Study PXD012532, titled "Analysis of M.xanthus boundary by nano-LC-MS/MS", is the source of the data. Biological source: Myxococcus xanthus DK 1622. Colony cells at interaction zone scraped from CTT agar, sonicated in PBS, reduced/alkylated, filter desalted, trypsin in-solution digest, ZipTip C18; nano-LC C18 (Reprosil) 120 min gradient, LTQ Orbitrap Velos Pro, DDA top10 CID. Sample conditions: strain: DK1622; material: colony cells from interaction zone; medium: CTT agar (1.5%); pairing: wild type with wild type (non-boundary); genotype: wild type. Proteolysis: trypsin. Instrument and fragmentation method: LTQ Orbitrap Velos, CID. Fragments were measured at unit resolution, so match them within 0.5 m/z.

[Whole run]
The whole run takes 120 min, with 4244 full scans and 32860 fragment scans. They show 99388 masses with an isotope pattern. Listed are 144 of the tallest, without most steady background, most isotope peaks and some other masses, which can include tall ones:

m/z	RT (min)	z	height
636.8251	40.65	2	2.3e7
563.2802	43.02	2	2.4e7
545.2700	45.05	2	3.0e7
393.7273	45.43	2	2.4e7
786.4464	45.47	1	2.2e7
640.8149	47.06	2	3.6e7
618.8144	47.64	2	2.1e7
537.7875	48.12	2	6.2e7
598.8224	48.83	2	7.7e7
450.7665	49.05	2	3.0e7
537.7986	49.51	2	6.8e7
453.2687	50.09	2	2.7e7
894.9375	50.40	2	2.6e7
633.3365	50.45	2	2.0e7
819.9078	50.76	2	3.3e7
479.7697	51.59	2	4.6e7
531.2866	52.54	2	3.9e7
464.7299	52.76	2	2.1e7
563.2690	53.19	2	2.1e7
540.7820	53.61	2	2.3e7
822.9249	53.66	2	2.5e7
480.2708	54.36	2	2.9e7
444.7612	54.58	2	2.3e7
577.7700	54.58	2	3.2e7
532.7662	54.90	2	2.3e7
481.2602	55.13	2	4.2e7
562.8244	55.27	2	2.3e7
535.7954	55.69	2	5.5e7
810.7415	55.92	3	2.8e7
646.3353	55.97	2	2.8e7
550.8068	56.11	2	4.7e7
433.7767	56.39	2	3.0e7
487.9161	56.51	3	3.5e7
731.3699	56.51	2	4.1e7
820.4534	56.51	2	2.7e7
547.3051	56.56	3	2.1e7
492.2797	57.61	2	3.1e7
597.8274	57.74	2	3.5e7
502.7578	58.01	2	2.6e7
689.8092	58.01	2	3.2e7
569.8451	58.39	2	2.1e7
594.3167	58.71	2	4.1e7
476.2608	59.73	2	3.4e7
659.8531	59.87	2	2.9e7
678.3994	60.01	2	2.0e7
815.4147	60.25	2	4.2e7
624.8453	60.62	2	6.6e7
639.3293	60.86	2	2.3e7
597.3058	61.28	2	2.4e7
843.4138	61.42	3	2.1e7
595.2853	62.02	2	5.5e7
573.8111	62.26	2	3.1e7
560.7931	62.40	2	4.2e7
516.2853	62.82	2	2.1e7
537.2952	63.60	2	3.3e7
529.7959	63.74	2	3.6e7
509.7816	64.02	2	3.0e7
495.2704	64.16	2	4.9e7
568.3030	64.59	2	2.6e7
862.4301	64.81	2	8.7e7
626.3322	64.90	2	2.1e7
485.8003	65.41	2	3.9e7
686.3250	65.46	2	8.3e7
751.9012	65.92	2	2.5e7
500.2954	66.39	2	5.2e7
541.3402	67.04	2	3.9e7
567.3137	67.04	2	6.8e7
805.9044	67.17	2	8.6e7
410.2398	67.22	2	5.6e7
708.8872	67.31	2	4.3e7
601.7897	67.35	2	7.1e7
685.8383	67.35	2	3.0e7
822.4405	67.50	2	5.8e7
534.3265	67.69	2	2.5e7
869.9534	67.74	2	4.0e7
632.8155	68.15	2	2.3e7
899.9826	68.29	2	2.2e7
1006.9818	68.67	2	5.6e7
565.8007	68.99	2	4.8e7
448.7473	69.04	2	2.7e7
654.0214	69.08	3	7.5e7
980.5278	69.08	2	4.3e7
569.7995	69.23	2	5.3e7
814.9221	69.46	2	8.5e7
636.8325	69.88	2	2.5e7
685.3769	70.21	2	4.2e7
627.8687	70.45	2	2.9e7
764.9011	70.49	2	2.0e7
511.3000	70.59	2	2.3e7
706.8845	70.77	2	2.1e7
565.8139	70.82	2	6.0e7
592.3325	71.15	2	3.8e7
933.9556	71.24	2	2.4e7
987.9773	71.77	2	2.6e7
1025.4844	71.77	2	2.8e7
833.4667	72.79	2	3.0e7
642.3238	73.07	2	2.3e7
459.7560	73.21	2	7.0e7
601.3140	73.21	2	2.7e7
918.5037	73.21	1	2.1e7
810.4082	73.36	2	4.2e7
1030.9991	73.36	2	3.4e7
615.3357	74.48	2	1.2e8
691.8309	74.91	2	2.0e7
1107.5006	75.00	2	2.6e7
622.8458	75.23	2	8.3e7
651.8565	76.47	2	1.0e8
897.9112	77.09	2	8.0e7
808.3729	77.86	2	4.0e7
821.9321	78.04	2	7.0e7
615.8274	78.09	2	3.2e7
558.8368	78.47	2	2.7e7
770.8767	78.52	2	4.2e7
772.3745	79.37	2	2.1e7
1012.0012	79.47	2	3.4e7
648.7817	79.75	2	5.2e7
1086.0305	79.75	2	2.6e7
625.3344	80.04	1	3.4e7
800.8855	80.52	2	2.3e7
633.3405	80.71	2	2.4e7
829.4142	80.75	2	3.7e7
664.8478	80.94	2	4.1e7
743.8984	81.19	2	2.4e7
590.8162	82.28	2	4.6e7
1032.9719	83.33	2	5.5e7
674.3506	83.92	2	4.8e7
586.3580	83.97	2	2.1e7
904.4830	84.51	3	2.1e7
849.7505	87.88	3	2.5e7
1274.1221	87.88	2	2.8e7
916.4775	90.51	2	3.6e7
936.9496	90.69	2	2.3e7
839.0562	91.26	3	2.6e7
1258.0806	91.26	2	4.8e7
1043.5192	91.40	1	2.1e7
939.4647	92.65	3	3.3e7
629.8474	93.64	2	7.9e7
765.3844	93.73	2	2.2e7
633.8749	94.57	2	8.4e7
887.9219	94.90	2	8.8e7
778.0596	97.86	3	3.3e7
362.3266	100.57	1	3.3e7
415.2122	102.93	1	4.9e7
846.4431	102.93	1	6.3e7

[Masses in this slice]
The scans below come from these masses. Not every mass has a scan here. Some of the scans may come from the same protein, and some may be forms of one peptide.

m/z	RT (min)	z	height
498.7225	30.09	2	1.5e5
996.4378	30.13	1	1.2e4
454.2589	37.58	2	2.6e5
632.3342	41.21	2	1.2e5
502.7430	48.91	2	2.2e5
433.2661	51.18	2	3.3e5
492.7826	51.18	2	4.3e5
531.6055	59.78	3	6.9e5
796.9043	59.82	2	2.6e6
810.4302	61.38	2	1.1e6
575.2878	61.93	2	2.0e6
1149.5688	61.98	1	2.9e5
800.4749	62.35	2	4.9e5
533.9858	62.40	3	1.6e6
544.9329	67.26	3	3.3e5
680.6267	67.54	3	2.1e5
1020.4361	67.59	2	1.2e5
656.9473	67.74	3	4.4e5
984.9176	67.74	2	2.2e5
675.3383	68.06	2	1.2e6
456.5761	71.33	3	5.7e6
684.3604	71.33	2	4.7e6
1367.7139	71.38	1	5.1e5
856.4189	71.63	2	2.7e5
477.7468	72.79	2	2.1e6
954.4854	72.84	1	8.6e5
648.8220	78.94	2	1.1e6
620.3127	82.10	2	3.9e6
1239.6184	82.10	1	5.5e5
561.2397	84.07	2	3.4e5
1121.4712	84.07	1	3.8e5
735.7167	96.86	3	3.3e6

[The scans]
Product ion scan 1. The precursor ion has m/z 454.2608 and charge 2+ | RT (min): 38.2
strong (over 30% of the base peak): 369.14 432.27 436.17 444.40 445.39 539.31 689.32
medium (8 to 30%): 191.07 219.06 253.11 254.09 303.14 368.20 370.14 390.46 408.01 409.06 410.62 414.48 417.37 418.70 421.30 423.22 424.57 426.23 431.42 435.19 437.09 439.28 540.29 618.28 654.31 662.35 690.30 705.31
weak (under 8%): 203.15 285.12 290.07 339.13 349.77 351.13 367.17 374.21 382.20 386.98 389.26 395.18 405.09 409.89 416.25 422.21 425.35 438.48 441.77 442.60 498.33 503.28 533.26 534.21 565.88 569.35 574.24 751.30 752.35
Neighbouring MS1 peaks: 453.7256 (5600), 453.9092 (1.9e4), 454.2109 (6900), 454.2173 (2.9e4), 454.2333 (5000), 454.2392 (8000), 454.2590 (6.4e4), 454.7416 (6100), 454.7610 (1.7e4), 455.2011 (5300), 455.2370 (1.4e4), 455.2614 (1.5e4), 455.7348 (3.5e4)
Proposed sequence: RPDPIRPG
Confidence: confident, 99%
Also possible: none
Source protein: Lipoprotein (MXAN_2710, Q1D8U6)
Annotated peaks: {"b(3)-H2O": 351.13, "b(3)": 369.14, "b(3) 13C": 370.14, "precursor-H2O²⁺": 445.39, "y(5)": 539.31, "y(5) 13C": 540.29, "y(6)": 654.31, "y(7)": 751.30}

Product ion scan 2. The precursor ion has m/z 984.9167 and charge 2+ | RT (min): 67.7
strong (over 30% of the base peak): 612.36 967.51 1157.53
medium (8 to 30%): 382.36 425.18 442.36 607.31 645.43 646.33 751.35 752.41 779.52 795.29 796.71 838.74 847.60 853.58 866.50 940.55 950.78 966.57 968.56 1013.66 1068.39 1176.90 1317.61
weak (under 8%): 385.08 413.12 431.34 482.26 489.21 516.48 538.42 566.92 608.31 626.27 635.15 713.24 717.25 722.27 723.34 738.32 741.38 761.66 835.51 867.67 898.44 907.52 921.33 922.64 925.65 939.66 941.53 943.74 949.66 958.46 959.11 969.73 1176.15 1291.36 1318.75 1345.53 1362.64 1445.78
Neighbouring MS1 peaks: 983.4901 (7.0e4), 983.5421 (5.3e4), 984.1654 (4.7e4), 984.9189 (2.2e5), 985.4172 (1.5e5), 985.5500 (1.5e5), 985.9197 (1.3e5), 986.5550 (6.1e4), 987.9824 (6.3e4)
Proposed sequence: QFTFQC[Carbamidomethyl]GSFSGDGSGLHH
Confidence: confident, 99%
Also possible: none
Source protein: Lipoprotein (MXAN_2710, Q1D8U6)
Annotated peaks: {"y(6)": 607.31, "y(6) 13C": 608.31, "y(7)": 722.27, "y(8)": 779.52, "b(6)-NH3": 795.29, "y(16)²⁺": 847.60, "y(9)": 866.50, "y(9) 13C": 867.67, "y(10)": 1013.66, "y(12)": 1157.53, "y(13)": 1317.61, "y(13) 13C": 1318.75, "b(12)-NH3": 1345.53, "b(12)": 1362.64, "y(14)": 1445.78}

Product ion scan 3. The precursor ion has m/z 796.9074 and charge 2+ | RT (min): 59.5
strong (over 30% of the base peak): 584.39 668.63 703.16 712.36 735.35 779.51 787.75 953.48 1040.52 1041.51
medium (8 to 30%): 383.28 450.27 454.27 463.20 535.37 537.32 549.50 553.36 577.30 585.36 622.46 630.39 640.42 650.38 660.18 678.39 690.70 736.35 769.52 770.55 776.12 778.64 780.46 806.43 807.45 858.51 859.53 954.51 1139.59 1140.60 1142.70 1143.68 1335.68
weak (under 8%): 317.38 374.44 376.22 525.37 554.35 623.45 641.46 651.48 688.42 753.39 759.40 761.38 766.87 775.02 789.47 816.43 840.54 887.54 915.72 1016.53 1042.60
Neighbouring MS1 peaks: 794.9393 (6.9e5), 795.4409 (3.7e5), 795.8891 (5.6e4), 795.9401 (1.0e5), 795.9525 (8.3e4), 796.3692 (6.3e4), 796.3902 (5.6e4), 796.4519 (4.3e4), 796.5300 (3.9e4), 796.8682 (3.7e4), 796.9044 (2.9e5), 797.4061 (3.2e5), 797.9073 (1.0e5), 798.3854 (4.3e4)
Proposed sequence: AVSPVVSFAGTNSNSR
Confidence: confident, 99%
Also possible: none
Source protein: Lipoprotein (MXAN_2710, Q1D8U6)
Annotated peaks: {"y(3)": 376.22, "b(5)": 454.27, "y(4)": 463.20, "a(6)": 525.37, "b(6)-H2O": 535.37, "b(6)": 553.36, "b(6) 13C": 554.35, "y(5)": 577.30, "b(7)-H2O": 622.46, "b(7)-H2O 13C": 623.45, "b(7)": 640.42, "b(7) 13C": 641.46, "y(13)²⁺": 668.63, "y(6)": 678.39, "y(7)": 735.35, "y(7) 13C": 736.35, "a(8)": 759.40, "y(15)²⁺": 761.38, "b(8)-H2O": 769.52, "b(8)-H2O 13C": 770.55, "precursor-H2O²⁺": 787.75, "y(8)-NH3": 789.47, "y(8)": 806.43, "y(8) 13C": 807.45, "b(9)-H2O": 840.54, "b(9)": 858.51, "b(9) 13C": 859.53, "a(10)": 887.54, "b(10)": 915.72, "y(9)": 953.48, "y(9) 13C": 954.51, "b(11)": 1016.53, "y(10)": 1040.52, "y(10) 13C": 1041.51, "y(11)": 1139.59, "y(11) 13C": 1140.60, "y(13)": 1335.68}

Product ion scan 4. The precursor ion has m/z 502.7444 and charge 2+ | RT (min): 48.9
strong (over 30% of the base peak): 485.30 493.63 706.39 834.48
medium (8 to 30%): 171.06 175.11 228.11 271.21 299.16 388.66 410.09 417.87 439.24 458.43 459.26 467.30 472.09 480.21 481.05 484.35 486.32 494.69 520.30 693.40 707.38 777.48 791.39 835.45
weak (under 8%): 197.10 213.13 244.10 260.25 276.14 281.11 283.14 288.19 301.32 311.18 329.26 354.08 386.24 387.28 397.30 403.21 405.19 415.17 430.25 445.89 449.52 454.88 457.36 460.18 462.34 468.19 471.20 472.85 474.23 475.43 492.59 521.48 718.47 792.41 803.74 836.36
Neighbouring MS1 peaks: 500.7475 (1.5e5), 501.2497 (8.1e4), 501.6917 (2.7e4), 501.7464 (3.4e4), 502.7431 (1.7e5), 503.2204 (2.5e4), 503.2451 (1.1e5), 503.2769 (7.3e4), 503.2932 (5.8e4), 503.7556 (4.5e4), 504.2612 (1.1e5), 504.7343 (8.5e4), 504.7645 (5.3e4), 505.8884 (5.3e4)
Proposed sequence: AVGAWDETR
Confidence: confident, 99%
Also possible: none
Source protein: Lipoprotein (MXAN_2710, Q1D8U6)
Annotated peaks: {"b(2)": 171.06, "y(1)": 175.11, "b(3)": 228.11, "y(2)": 276.14, "b(4)-H2O": 281.11, "b(4)": 299.16, "y(3)-H2O": 387.28, "y(3)": 405.19, "y(7)²⁺": 417.87, "b(5)-H2O or y(8)²⁺": 467.30, "b(5)": 485.30, "b(5) 13C": 486.32, "precursor-H2O²⁺": 493.63, "y(4)": 520.30, "y(4) 13C": 521.48, "y(5)": 706.39, "y(5) 13C": 707.38, "y(6)": 777.48, "y(7)": 834.48, "y(7) 13C": 835.45}

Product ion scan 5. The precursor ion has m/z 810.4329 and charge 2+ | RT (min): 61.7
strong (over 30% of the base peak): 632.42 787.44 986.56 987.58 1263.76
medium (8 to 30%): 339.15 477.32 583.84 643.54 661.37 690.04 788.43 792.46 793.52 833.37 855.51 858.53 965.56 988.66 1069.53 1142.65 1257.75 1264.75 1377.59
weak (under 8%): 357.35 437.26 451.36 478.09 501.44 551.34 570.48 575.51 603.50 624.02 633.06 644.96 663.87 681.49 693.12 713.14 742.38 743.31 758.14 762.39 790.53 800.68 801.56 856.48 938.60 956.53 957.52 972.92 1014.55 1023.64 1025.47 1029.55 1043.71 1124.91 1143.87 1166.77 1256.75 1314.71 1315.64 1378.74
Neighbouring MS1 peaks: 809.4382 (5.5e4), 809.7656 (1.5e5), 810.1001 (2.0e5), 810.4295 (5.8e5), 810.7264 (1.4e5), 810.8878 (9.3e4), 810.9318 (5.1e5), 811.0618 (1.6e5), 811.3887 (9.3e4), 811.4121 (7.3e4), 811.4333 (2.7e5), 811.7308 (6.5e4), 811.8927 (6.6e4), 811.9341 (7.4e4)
Proposed sequence: QLDPPPNAPPPLINH
Confidence: confident, 99%
Also possible: none
Source protein: Lipoprotein (MXAN_2710, Q1D8U6)
Annotated peaks: {"b(3)-H2O": 339.15, "b(4)-NH3": 437.26, "b(5)": 551.34, "y(11)²⁺": 583.84, "y(12)²⁺": 632.42, "y(13)²⁺": 690.04, "b(7)": 762.39, "y(7)": 787.44, "y(7) 13C": 788.43, "b(8)": 833.37, "y(8)": 858.53, "y(10)": 1069.53, "y(12)": 1263.76, "y(12) 13C": 1264.75}

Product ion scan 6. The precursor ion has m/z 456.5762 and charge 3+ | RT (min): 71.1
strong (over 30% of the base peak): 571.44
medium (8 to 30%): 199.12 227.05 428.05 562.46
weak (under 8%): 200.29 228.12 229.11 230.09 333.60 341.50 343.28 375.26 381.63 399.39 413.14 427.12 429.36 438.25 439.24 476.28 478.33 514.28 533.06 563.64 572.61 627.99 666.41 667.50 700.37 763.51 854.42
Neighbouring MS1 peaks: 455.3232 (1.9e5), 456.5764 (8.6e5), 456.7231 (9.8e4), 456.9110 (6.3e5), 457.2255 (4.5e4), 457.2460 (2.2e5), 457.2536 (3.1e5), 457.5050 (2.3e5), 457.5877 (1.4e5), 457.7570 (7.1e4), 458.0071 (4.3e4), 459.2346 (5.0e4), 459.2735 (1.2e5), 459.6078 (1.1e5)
Proposed sequence: ILWTGMPHGLDK
Confidence: confident, 99%
Also possible: none
Source protein: Lipoprotein (MXAN_2710, Q1D8U6)
Annotated peaks: {"a(2)": 199.12, "b(2)": 227.05, "y(8)²⁺": 428.05, "y(9)²⁺": 478.33, "y(10)-H2O²⁺": 562.46, "y(10)²⁺ or b(5)": 571.44, "y(11)²⁺": 627.99, "y(6)": 666.41}

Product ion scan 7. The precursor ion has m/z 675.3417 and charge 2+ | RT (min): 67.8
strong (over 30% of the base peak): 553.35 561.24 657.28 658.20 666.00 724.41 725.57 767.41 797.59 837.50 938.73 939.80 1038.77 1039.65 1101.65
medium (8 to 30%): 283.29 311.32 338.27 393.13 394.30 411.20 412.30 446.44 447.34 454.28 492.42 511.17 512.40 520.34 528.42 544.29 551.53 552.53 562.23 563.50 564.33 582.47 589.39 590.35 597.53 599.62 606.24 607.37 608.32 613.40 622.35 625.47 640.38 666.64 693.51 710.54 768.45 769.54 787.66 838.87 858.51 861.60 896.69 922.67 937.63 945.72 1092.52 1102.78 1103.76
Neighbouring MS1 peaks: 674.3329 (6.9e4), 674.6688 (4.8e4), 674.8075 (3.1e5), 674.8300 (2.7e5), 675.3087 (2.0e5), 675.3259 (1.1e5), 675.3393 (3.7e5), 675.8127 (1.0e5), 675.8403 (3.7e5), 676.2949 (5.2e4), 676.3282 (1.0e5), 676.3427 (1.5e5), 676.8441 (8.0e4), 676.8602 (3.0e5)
Against scan 3, this peptide measures about 243.13 Da lighter. The peaks in common include that scan's b(5), b(6), b(7) and b(9). Shifted by that mass: scan 3's y(7) to 492.42 (y(5) here), y(8) to 563.50 (y(6) here), y(9) to 710.54 (y(7) here), y(10) to 797.59 (y(8) here), y(11) to 896.69 (y(9) here).
Proposed sequence: AVSPVVSFAGTNSN
Confidence: likely, 70%
Also possible: none
Source protein: Lipoprotein (MXAN_2710, Q1D8U6), if the peptide is right
Annotated peaks: {"b(5)": 454.28, "y(5)": 492.42, "b(6)": 553.35, "y(6)": 563.50, "b(7)": 640.38, "precursor-H2O²⁺": 666.00, "y(7)-NH3": 693.51, "y(7)": 710.54, "b(8)": 787.66, "y(8)": 797.59, "b(9)": 858.51, "y(9)": 896.69}

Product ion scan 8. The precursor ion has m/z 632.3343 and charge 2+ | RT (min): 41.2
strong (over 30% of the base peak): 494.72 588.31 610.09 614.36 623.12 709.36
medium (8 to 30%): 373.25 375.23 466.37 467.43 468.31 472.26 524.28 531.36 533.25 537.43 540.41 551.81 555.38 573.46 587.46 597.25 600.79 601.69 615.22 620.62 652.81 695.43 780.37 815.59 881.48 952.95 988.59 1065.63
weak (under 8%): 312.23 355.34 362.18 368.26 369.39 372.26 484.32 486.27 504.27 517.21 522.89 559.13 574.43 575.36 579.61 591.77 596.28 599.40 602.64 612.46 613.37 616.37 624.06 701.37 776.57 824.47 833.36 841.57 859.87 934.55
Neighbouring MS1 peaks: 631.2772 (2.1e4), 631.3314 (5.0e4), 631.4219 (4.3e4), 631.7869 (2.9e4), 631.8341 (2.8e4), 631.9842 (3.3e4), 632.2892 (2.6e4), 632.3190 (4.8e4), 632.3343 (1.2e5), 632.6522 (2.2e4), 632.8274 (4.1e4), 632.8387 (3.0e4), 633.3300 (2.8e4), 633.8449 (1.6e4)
Proposed sequence: VVIATAGTGAEM[Oxidation]K
Confidence: confident, 99%
Also possible: none
Source protein: Lipoprotein (MXAN_2710, Q1D8U6)
Annotated peaks: {"b(3)": 312.23, "b(5)-H2O": 466.37, "b(5)": 484.32, "y(5)-H2O or y(11)²⁺": 533.25, "b(6)-H2O": 537.43, "b(6)": 555.38, "b(7)": 612.46, "precursor-H2O²⁺": 623.12, "b(8)-H2O": 695.43, "y(7)": 709.36, "y(8)": 780.37, "b(10)": 841.57, "y(9)": 881.48, "y(10)-H2O": 934.55, "y(11)": 1065.63}

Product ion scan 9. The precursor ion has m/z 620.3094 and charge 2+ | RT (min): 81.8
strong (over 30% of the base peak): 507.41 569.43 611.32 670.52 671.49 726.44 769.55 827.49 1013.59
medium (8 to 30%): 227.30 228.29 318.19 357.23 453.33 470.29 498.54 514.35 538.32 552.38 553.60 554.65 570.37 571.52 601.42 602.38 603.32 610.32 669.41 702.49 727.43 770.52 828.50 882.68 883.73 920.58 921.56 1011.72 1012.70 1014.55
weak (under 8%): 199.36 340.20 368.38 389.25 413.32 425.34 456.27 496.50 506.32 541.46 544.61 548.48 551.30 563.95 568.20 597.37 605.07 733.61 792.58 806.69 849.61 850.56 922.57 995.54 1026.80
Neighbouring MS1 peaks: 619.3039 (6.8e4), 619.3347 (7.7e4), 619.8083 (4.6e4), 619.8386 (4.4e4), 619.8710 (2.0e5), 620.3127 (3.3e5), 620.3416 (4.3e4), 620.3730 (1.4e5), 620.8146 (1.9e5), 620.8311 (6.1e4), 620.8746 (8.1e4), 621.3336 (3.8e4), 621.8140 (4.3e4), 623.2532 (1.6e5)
Compared with scan 6, this peptide measures about 128.10 Da lighter. Recurring here: scan 6's b(2). Moved by the same mass, divided by the ion's charge: scan 6's y(6) to 538.32 (y(5) here), y(11)²⁺ to 563.95 (y(10)²⁺ here).
Proposed sequence: ILWTGMPHGLD
Confidence: confident, 99%
Also possible: none
Source protein: Lipoprotein (MXAN_2710, Q1D8U6)
Annotated peaks: {"a(2)": 199.36, "b(2)": 227.30, "b(3)": 413.32, "b(4)-H2O": 496.50, "y(9)²⁺": 507.41, "b(4)": 514.35, "y(5)": 538.32, "y(10)²⁺": 563.95, "precursor-H2O²⁺": 611.32, "y(6)": 669.41, "b(6)": 702.49, "y(7)": 726.44, "y(7) 13C": 727.43, "y(8)": 827.49, "y(8) 13C": 828.50, "y(9)-H2O": 995.54, "y(9)": 1013.59, "y(9) 13C": 1014.55}

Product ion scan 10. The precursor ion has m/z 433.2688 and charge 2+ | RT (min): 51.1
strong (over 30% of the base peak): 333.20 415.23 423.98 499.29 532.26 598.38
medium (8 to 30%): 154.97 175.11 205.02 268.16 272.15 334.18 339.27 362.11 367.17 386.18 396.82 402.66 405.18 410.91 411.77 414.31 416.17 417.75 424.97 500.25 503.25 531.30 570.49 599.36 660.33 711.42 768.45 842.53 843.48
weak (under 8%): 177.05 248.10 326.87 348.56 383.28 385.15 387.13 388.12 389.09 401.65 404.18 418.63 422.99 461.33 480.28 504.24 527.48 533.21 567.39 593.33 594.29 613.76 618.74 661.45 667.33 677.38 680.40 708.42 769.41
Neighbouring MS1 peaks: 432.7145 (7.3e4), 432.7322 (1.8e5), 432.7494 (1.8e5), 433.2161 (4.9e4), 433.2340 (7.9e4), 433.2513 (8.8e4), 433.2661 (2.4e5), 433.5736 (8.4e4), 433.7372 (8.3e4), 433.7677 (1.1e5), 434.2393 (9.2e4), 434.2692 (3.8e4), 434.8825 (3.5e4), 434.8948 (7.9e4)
Proposed sequence: PGIVLNPR
Confidence: confident, 99%
Also possible: none
Source protein: Lipoprotein (MXAN_2710, Q1D8U6)
Annotated peaks: {"b(2)": 154.97, "y(1)": 175.11, "b(3)": 268.16, "y(2)": 272.15, "b(4)": 367.17, "y(3)": 386.18, "y(3) 13C": 387.13, "precursor-H2O²⁺": 423.98, "b(5)": 480.28, "y(4)": 499.29, "y(4) 13C": 500.25, "y(5)": 598.38, "y(5) 13C": 599.36, "y(6)": 711.42, "y(7)": 768.45, "y(7) 13C": 769.41}

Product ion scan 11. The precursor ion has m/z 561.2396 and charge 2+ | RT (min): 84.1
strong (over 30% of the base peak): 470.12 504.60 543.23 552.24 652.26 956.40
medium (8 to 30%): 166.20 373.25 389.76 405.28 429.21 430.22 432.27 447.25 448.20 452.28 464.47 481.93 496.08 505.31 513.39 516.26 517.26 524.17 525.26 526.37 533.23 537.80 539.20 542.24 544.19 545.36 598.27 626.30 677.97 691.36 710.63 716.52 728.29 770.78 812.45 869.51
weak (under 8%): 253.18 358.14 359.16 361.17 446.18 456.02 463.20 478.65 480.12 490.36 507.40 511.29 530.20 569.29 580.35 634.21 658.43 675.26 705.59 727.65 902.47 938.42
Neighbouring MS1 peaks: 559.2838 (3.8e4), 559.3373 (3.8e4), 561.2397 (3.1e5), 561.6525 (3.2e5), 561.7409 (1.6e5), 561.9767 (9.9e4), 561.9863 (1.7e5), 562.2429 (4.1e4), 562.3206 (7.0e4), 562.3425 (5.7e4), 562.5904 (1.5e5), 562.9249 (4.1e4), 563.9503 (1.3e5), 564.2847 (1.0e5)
Against scan 2, this peptide measures about 847.35 Da lighter. Shifted by that mass: scan 2's y(10) to 166.20 (y(1) here), y(13) to 470.12 (y(4) here), y(14) to 598.27 (y(5) here).
Proposed sequence: QFTFQC[Carbamidomethyl]GSF
Confidence: confident, 98%
Also possible: none
Source protein: Lipoprotein (MXAN_2710, Q1D8U6)
Annotated peaks: {"y(1)": 166.20, "y(2)": 253.18, "b(3)-H2O": 359.16, "y(4)": 470.12, "b(4)-NH3": 507.40, "b(4)": 524.17, "precursor-H2O²⁺": 552.24, "y(5)-H2O": 580.35, "y(5)": 598.27, "b(5)-H2O": 634.21, "b(5)": 652.26, "y(6)-NH3": 728.29, "b(6)": 812.45, "b(7)": 869.51, "b(8)-H2O": 938.42, "b(8)": 956.40}

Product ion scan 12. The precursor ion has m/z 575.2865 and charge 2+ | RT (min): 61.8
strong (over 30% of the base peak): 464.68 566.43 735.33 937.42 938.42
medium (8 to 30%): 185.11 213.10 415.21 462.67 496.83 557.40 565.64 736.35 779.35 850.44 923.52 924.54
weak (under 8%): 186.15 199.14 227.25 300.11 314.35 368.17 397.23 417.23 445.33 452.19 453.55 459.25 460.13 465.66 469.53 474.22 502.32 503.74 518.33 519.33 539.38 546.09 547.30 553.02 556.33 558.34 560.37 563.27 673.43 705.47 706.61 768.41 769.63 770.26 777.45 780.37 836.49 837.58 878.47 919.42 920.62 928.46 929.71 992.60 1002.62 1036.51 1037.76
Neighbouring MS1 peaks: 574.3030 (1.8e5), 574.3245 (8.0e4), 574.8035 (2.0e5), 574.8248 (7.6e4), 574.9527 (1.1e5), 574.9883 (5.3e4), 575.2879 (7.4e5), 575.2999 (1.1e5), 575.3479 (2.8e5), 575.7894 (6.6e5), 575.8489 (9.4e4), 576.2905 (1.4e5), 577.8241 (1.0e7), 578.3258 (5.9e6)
Proposed sequence: IVSDPWYNR
Confidence: confident, 99%
Also possible: none
Source protein: Lipoprotein (MXAN_2710, Q1D8U6)
Annotated peaks: {"a(2)": 185.11, "b(2)": 213.10, "b(3)": 300.11, "y(5)²⁺": 368.17, "b(4)-H2O": 397.23, "b(4)": 415.21, "y(3)": 452.19, "precursor-H2O²⁺": 566.43, "y(5)": 735.33, "y(5) 13C": 736.35, "y(6)": 850.44, "y(7)-H2O": 919.42, "y(7)": 937.42, "y(7) 13C": 938.42, "y(8)": 1036.51}

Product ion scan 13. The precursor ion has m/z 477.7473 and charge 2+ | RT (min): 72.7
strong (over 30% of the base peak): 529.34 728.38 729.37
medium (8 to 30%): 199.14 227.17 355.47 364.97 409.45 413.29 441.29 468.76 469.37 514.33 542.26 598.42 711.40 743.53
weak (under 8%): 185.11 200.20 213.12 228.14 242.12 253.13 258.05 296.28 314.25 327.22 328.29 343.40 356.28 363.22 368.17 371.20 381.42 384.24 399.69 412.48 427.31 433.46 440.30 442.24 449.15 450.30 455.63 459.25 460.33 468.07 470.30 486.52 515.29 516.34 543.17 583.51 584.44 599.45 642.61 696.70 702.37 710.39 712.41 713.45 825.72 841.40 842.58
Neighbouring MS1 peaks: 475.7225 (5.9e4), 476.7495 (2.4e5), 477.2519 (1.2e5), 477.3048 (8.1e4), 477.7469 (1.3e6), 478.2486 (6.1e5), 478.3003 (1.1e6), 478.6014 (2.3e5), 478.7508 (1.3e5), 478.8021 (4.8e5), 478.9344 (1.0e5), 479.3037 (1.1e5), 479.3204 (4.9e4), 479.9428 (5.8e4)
Compared with scan 9, this peptide measures about 285.12 Da lighter. Shared peaks include that scan's b(2), b(3), b(4) and b(6). Moved by the same mass: scan 9's y(5) to 253.13 (y(2) here), y(6) to 384.24 (y(3) here), y(7) to 441.29 (y(4) here), y(8) to 542.26 (y(5) here), y(9) to 728.38 (y(6) here).
Proposed sequence: ILWTGMPH
Confidence: confident, 99%
Also possible: none
Source protein: Lipoprotein (MXAN_2710, Q1D8U6)
Annotated peaks: {"a(2)": 199.14, "b(2)": 227.17, "y(2)": 253.13, "y(6)²⁺": 364.97, "y(3)": 384.24, "b(3)": 413.29, "y(4)": 441.29, "y(4) 13C": 442.24, "precursor-H2O²⁺": 468.76, "b(4)": 514.33, "b(4) 13C": 515.29, "y(5)": 542.26, "y(5) 13C": 543.17, "b(6)": 702.37, "y(6)-H2O": 710.39, "y(6)": 728.38, "y(6) 13C": 729.37, "y(7)": 841.40}

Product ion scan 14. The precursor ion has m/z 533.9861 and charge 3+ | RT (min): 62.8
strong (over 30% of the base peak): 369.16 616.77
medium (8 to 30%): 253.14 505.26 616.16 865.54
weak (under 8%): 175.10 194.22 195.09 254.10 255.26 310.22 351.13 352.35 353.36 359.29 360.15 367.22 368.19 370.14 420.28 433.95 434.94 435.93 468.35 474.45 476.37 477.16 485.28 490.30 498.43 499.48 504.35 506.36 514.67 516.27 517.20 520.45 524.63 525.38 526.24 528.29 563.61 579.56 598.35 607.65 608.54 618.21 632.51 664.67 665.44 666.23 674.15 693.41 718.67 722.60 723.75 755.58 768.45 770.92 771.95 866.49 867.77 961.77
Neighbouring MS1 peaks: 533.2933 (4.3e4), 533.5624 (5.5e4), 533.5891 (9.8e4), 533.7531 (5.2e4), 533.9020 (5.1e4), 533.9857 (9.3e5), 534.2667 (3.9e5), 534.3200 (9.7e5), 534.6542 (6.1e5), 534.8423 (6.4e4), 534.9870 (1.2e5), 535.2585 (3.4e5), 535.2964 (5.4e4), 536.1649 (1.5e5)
Proposed sequence: RPDPIRPGIVLNPR
Confidence: confident, 99%
Also possible: none
Source protein: Lipoprotein (MXAN_2710, Q1D8U6)
Annotated peaks: {"y(1)": 175.10, "b(3)-H2O": 351.13, "b(3)": 369.16, "b(3) 13C": 370.14, "y(5)": 598.35, "y(11)²⁺": 616.77, "y(12)²⁺": 674.15, "y(13)²⁺": 722.60, "y(8)": 865.54, "y(8) 13C": 866.49}

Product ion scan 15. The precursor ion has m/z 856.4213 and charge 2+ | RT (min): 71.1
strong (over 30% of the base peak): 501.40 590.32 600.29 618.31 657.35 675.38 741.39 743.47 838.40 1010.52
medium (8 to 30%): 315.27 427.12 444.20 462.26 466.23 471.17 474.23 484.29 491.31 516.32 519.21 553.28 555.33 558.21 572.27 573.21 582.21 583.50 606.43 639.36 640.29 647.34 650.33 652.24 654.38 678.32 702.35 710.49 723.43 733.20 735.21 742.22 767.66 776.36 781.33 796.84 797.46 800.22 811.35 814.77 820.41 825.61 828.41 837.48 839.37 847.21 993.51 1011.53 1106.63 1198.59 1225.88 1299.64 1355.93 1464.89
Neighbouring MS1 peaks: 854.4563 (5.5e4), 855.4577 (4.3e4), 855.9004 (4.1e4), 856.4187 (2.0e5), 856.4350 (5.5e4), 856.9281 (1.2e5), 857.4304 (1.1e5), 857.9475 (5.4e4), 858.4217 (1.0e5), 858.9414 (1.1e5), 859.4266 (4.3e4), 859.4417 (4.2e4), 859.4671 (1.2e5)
Compared with scan 9, the neutral mass is about 472.22 Da heavier. The peaks in common include that scan's b(6). Moved by the same mass, divided by the ion's charge: scan 9's y(5) to 1010.52 (y(9) here), y(7) to 1198.59 (y(11) here), y(8) to 1299.64 (y(12) here), y(9)²⁺ to 743.47 (y(13)²⁺ here).
Proposed sequence: ILWTGMPHGLDKDQT
Confidence: confident, 99%
Also possible: none
Source protein: Lipoprotein (MXAN_2710, Q1D8U6)
Annotated peaks: {"y(4)-NH3": 474.23, "y(4)": 491.31, "b(5)-H2O": 553.28, "y(5)": 606.43, "y(12)²⁺": 650.33, "b(12)²⁺": 675.38, "b(6)": 702.35, "y(13)²⁺": 743.47, "y(7)": 776.36, "b(7)-H2O": 781.33, "b(9)": 993.51, "y(9)": 1010.52, "y(9) 13C": 1011.53, "b(10)": 1106.63, "y(11)": 1198.59, "y(12)": 1299.64, "b(13)": 1464.89}

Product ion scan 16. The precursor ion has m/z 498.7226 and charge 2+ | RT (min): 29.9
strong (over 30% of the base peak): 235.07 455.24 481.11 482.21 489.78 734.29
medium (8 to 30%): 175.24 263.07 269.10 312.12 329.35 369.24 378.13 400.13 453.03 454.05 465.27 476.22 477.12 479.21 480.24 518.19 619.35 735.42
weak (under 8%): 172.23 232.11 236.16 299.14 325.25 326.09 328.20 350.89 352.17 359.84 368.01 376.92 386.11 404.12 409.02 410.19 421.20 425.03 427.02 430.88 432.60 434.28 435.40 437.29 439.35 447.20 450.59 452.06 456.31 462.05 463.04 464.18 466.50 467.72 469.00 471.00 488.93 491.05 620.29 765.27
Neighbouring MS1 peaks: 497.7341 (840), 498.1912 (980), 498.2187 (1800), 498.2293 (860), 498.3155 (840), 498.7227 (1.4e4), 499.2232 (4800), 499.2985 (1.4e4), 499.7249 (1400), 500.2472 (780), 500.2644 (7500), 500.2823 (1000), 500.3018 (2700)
Proposed sequence: YVDTNGDGR
Confidence: confident, 99%
Also possible: none
Source protein: Lipoprotein (MXAN_2710, Q1D8U6)
Annotated peaks: {"y(1)": 175.24, "y(2)": 232.11, "a(2)": 235.07, "b(2)": 263.07, "b(3)": 378.13, "y(4)-H2O": 386.11, "y(4)": 404.12, "b(4)": 479.21, "precursor-H2O²⁺": 489.78, "y(5)": 518.19, "y(6)": 619.35, "y(6) 13C": 620.29, "y(7)": 734.29, "y(7) 13C": 735.42, "b(7)": 765.27}

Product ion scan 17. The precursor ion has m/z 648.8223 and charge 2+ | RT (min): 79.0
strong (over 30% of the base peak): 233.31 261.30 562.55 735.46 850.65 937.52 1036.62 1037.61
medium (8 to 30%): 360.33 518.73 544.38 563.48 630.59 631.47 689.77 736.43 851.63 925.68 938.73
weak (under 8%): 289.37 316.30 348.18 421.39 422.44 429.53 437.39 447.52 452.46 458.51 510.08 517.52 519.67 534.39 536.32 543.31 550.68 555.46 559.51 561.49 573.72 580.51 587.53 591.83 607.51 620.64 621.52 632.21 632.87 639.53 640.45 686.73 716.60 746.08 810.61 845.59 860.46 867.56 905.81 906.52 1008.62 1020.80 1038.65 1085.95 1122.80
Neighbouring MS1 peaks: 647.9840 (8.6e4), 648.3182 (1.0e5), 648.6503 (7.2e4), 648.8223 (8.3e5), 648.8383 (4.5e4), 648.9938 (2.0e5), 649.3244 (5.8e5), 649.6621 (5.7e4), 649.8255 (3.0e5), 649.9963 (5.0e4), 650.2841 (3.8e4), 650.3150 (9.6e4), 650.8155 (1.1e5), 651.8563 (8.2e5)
Against scan 12, the neutral mass is about 147.07 Da heavier. Shared peaks include scan 12's y(3), y(5), y(6), y(7) and y(8). Moved by the same mass: scan 12's b(2) to 360.33 (b(3) here), b(3) to 447.52 (b(4) here), b(4) to 562.55 (b(5) here).
Proposed sequence: FIVSDPWYNR
Confidence: confident, 99%
Also possible: none
Source protein: Lipoprotein (MXAN_2710, Q1D8U6)
Annotated peaks: {"a(2)": 233.31, "b(2)": 261.30, "y(2)": 289.37, "b(3)": 360.33, "b(4)": 447.52, "y(3)": 452.46, "y(8)²⁺": 518.73, "a(5)": 534.39, "b(5)-H2O": 544.38, "b(5)": 562.55, "b(5) 13C": 563.48, "a(6)": 631.47, "y(5)": 735.46, "y(5) 13C": 736.43, "b(7)": 845.59, "y(6)": 850.65, "y(6) 13C": 851.63, "y(7)": 937.52, "b(8)": 1008.62, "y(8)": 1036.62, "y(8) 13C": 1037.61}

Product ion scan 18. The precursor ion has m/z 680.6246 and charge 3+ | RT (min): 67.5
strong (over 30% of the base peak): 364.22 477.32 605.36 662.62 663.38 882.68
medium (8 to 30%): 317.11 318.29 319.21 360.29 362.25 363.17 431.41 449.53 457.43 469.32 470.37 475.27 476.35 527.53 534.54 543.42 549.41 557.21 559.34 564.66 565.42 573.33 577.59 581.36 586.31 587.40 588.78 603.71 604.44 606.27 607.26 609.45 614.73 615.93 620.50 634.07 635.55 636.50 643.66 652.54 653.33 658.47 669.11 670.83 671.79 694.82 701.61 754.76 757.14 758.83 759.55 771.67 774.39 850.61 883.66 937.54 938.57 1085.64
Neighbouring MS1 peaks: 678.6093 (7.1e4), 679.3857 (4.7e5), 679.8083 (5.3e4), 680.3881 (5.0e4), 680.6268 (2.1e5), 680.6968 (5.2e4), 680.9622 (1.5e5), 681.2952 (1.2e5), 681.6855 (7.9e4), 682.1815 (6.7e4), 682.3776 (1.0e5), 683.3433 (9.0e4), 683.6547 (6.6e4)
Relative to scan 2, this peptide measures about 71.03 Da heavier. Shifted by that mass, divided by the ion's charge: scan 2's y(8) to 850.61 (y(9) here), y(9) to 937.54 (y(10) here), y(16)²⁺ to 882.68 (y(17)²⁺ here).
Proposed sequence: QFTFQC[Carbamidomethyl]GSFSGDGSGLHHA
Confidence: confident, 99%
Also possible: none
Source protein: Lipoprotein (MXAN_2710, Q1D8U6)
Annotated peaks: {"b(3)-NH3": 360.29, "y(3)": 364.22, "y(10)²⁺": 469.32, "y(4)": 477.32, "y(5)": 534.54, "y(12)²⁺": 586.31, "b(5)": 652.54, "y(14)²⁺": 694.82, "y(15)²⁺": 758.83, "y(9)": 850.61, "y(17)²⁺": 882.68, "y(10)": 937.54}

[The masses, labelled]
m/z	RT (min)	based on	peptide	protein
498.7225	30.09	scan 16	YVDTNGDGR	Lipoprotein (Q1D8U6)
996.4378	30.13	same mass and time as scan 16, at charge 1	YVDTNGDGR	Lipoprotein (Q1D8U6)
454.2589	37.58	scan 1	RPDPIRPG	Lipoprotein (Q1D8U6)
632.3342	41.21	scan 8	VVIATAGTGAEM[Oxidation]K	Lipoprotein (Q1D8U6)
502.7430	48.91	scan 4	AVGAWDETR	Lipoprotein (Q1D8U6)
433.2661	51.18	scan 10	PGIVLNPR	Lipoprotein (Q1D8U6)
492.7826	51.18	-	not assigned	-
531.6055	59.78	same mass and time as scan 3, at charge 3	AVSPVVSFAGTNSNSR	Lipoprotein (Q1D8U6)
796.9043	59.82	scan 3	AVSPVVSFAGTNSNSR	Lipoprotein (Q1D8U6)
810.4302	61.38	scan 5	QLDPPPNAPPPLINH	Lipoprotein (Q1D8U6)
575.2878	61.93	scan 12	IVSDPWYNR	Lipoprotein (Q1D8U6)
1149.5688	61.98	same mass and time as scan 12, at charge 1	IVSDPWYNR	Lipoprotein (Q1D8U6)
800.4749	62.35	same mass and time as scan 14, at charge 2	RPDPIRPGIVLNPR	Lipoprotein (Q1D8U6)
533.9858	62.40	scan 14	RPDPIRPGIVLNPR	Lipoprotein (Q1D8U6)
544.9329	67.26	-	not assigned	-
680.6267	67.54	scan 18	QFTFQC[Carbamidomethyl]GSFSGDGSGLHHA	Lipoprotein (Q1D8U6)
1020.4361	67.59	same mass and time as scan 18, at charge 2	QFTFQC[Carbamidomethyl]GSFSGDGSGLHHA	Lipoprotein (Q1D8U6)
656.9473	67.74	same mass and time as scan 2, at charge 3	QFTFQC[Carbamidomethyl]GSFSGDGSGLHH	Lipoprotein (Q1D8U6)
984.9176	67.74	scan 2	QFTFQC[Carbamidomethyl]GSFSGDGSGLHH	Lipoprotein (Q1D8U6)
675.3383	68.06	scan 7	AVSPVVSFAGTNSN (uncertain)	Lipoprotein (Q1D8U6), if the peptide is right
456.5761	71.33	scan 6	ILWTGMPHGLDK	Lipoprotein (Q1D8U6)
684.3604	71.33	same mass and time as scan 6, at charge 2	ILWTGMPHGLDK	Lipoprotein (Q1D8U6)
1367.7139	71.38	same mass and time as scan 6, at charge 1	ILWTGMPHGLDK	Lipoprotein (Q1D8U6)
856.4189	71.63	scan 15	ILWTGMPHGLDKDQT	Lipoprotein (Q1D8U6)
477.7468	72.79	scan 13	ILWTGMPH	Lipoprotein (Q1D8U6)
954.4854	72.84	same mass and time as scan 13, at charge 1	ILWTGMPH	Lipoprotein (Q1D8U6)
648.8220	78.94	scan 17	FIVSDPWYNR	Lipoprotein (Q1D8U6)
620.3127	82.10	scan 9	ILWTGMPHGLD	Lipoprotein (Q1D8U6)
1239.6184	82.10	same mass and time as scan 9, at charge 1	ILWTGMPHGLD	Lipoprotein (Q1D8U6)
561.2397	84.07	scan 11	QFTFQC[Carbamidomethyl]GSF	Lipoprotein (Q1D8U6)
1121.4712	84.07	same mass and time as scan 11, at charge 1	QFTFQC[Carbamidomethyl]GSF	Lipoprotein (Q1D8U6)
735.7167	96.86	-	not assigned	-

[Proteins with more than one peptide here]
- Scans 1, 2, 3, 4, 5, 6, 8, 9, 10, 11, 12, 13, 14, 15, 16, 17 and 18: 17 peptides of Lipoprotein (MXAN_2710, Q1D8U6). These scans cover residues 123-135, 137-179, 296-309, 362-370, 390-404, 407-421 and 429-438 of its 531 residues. Scan 7 may belong here too.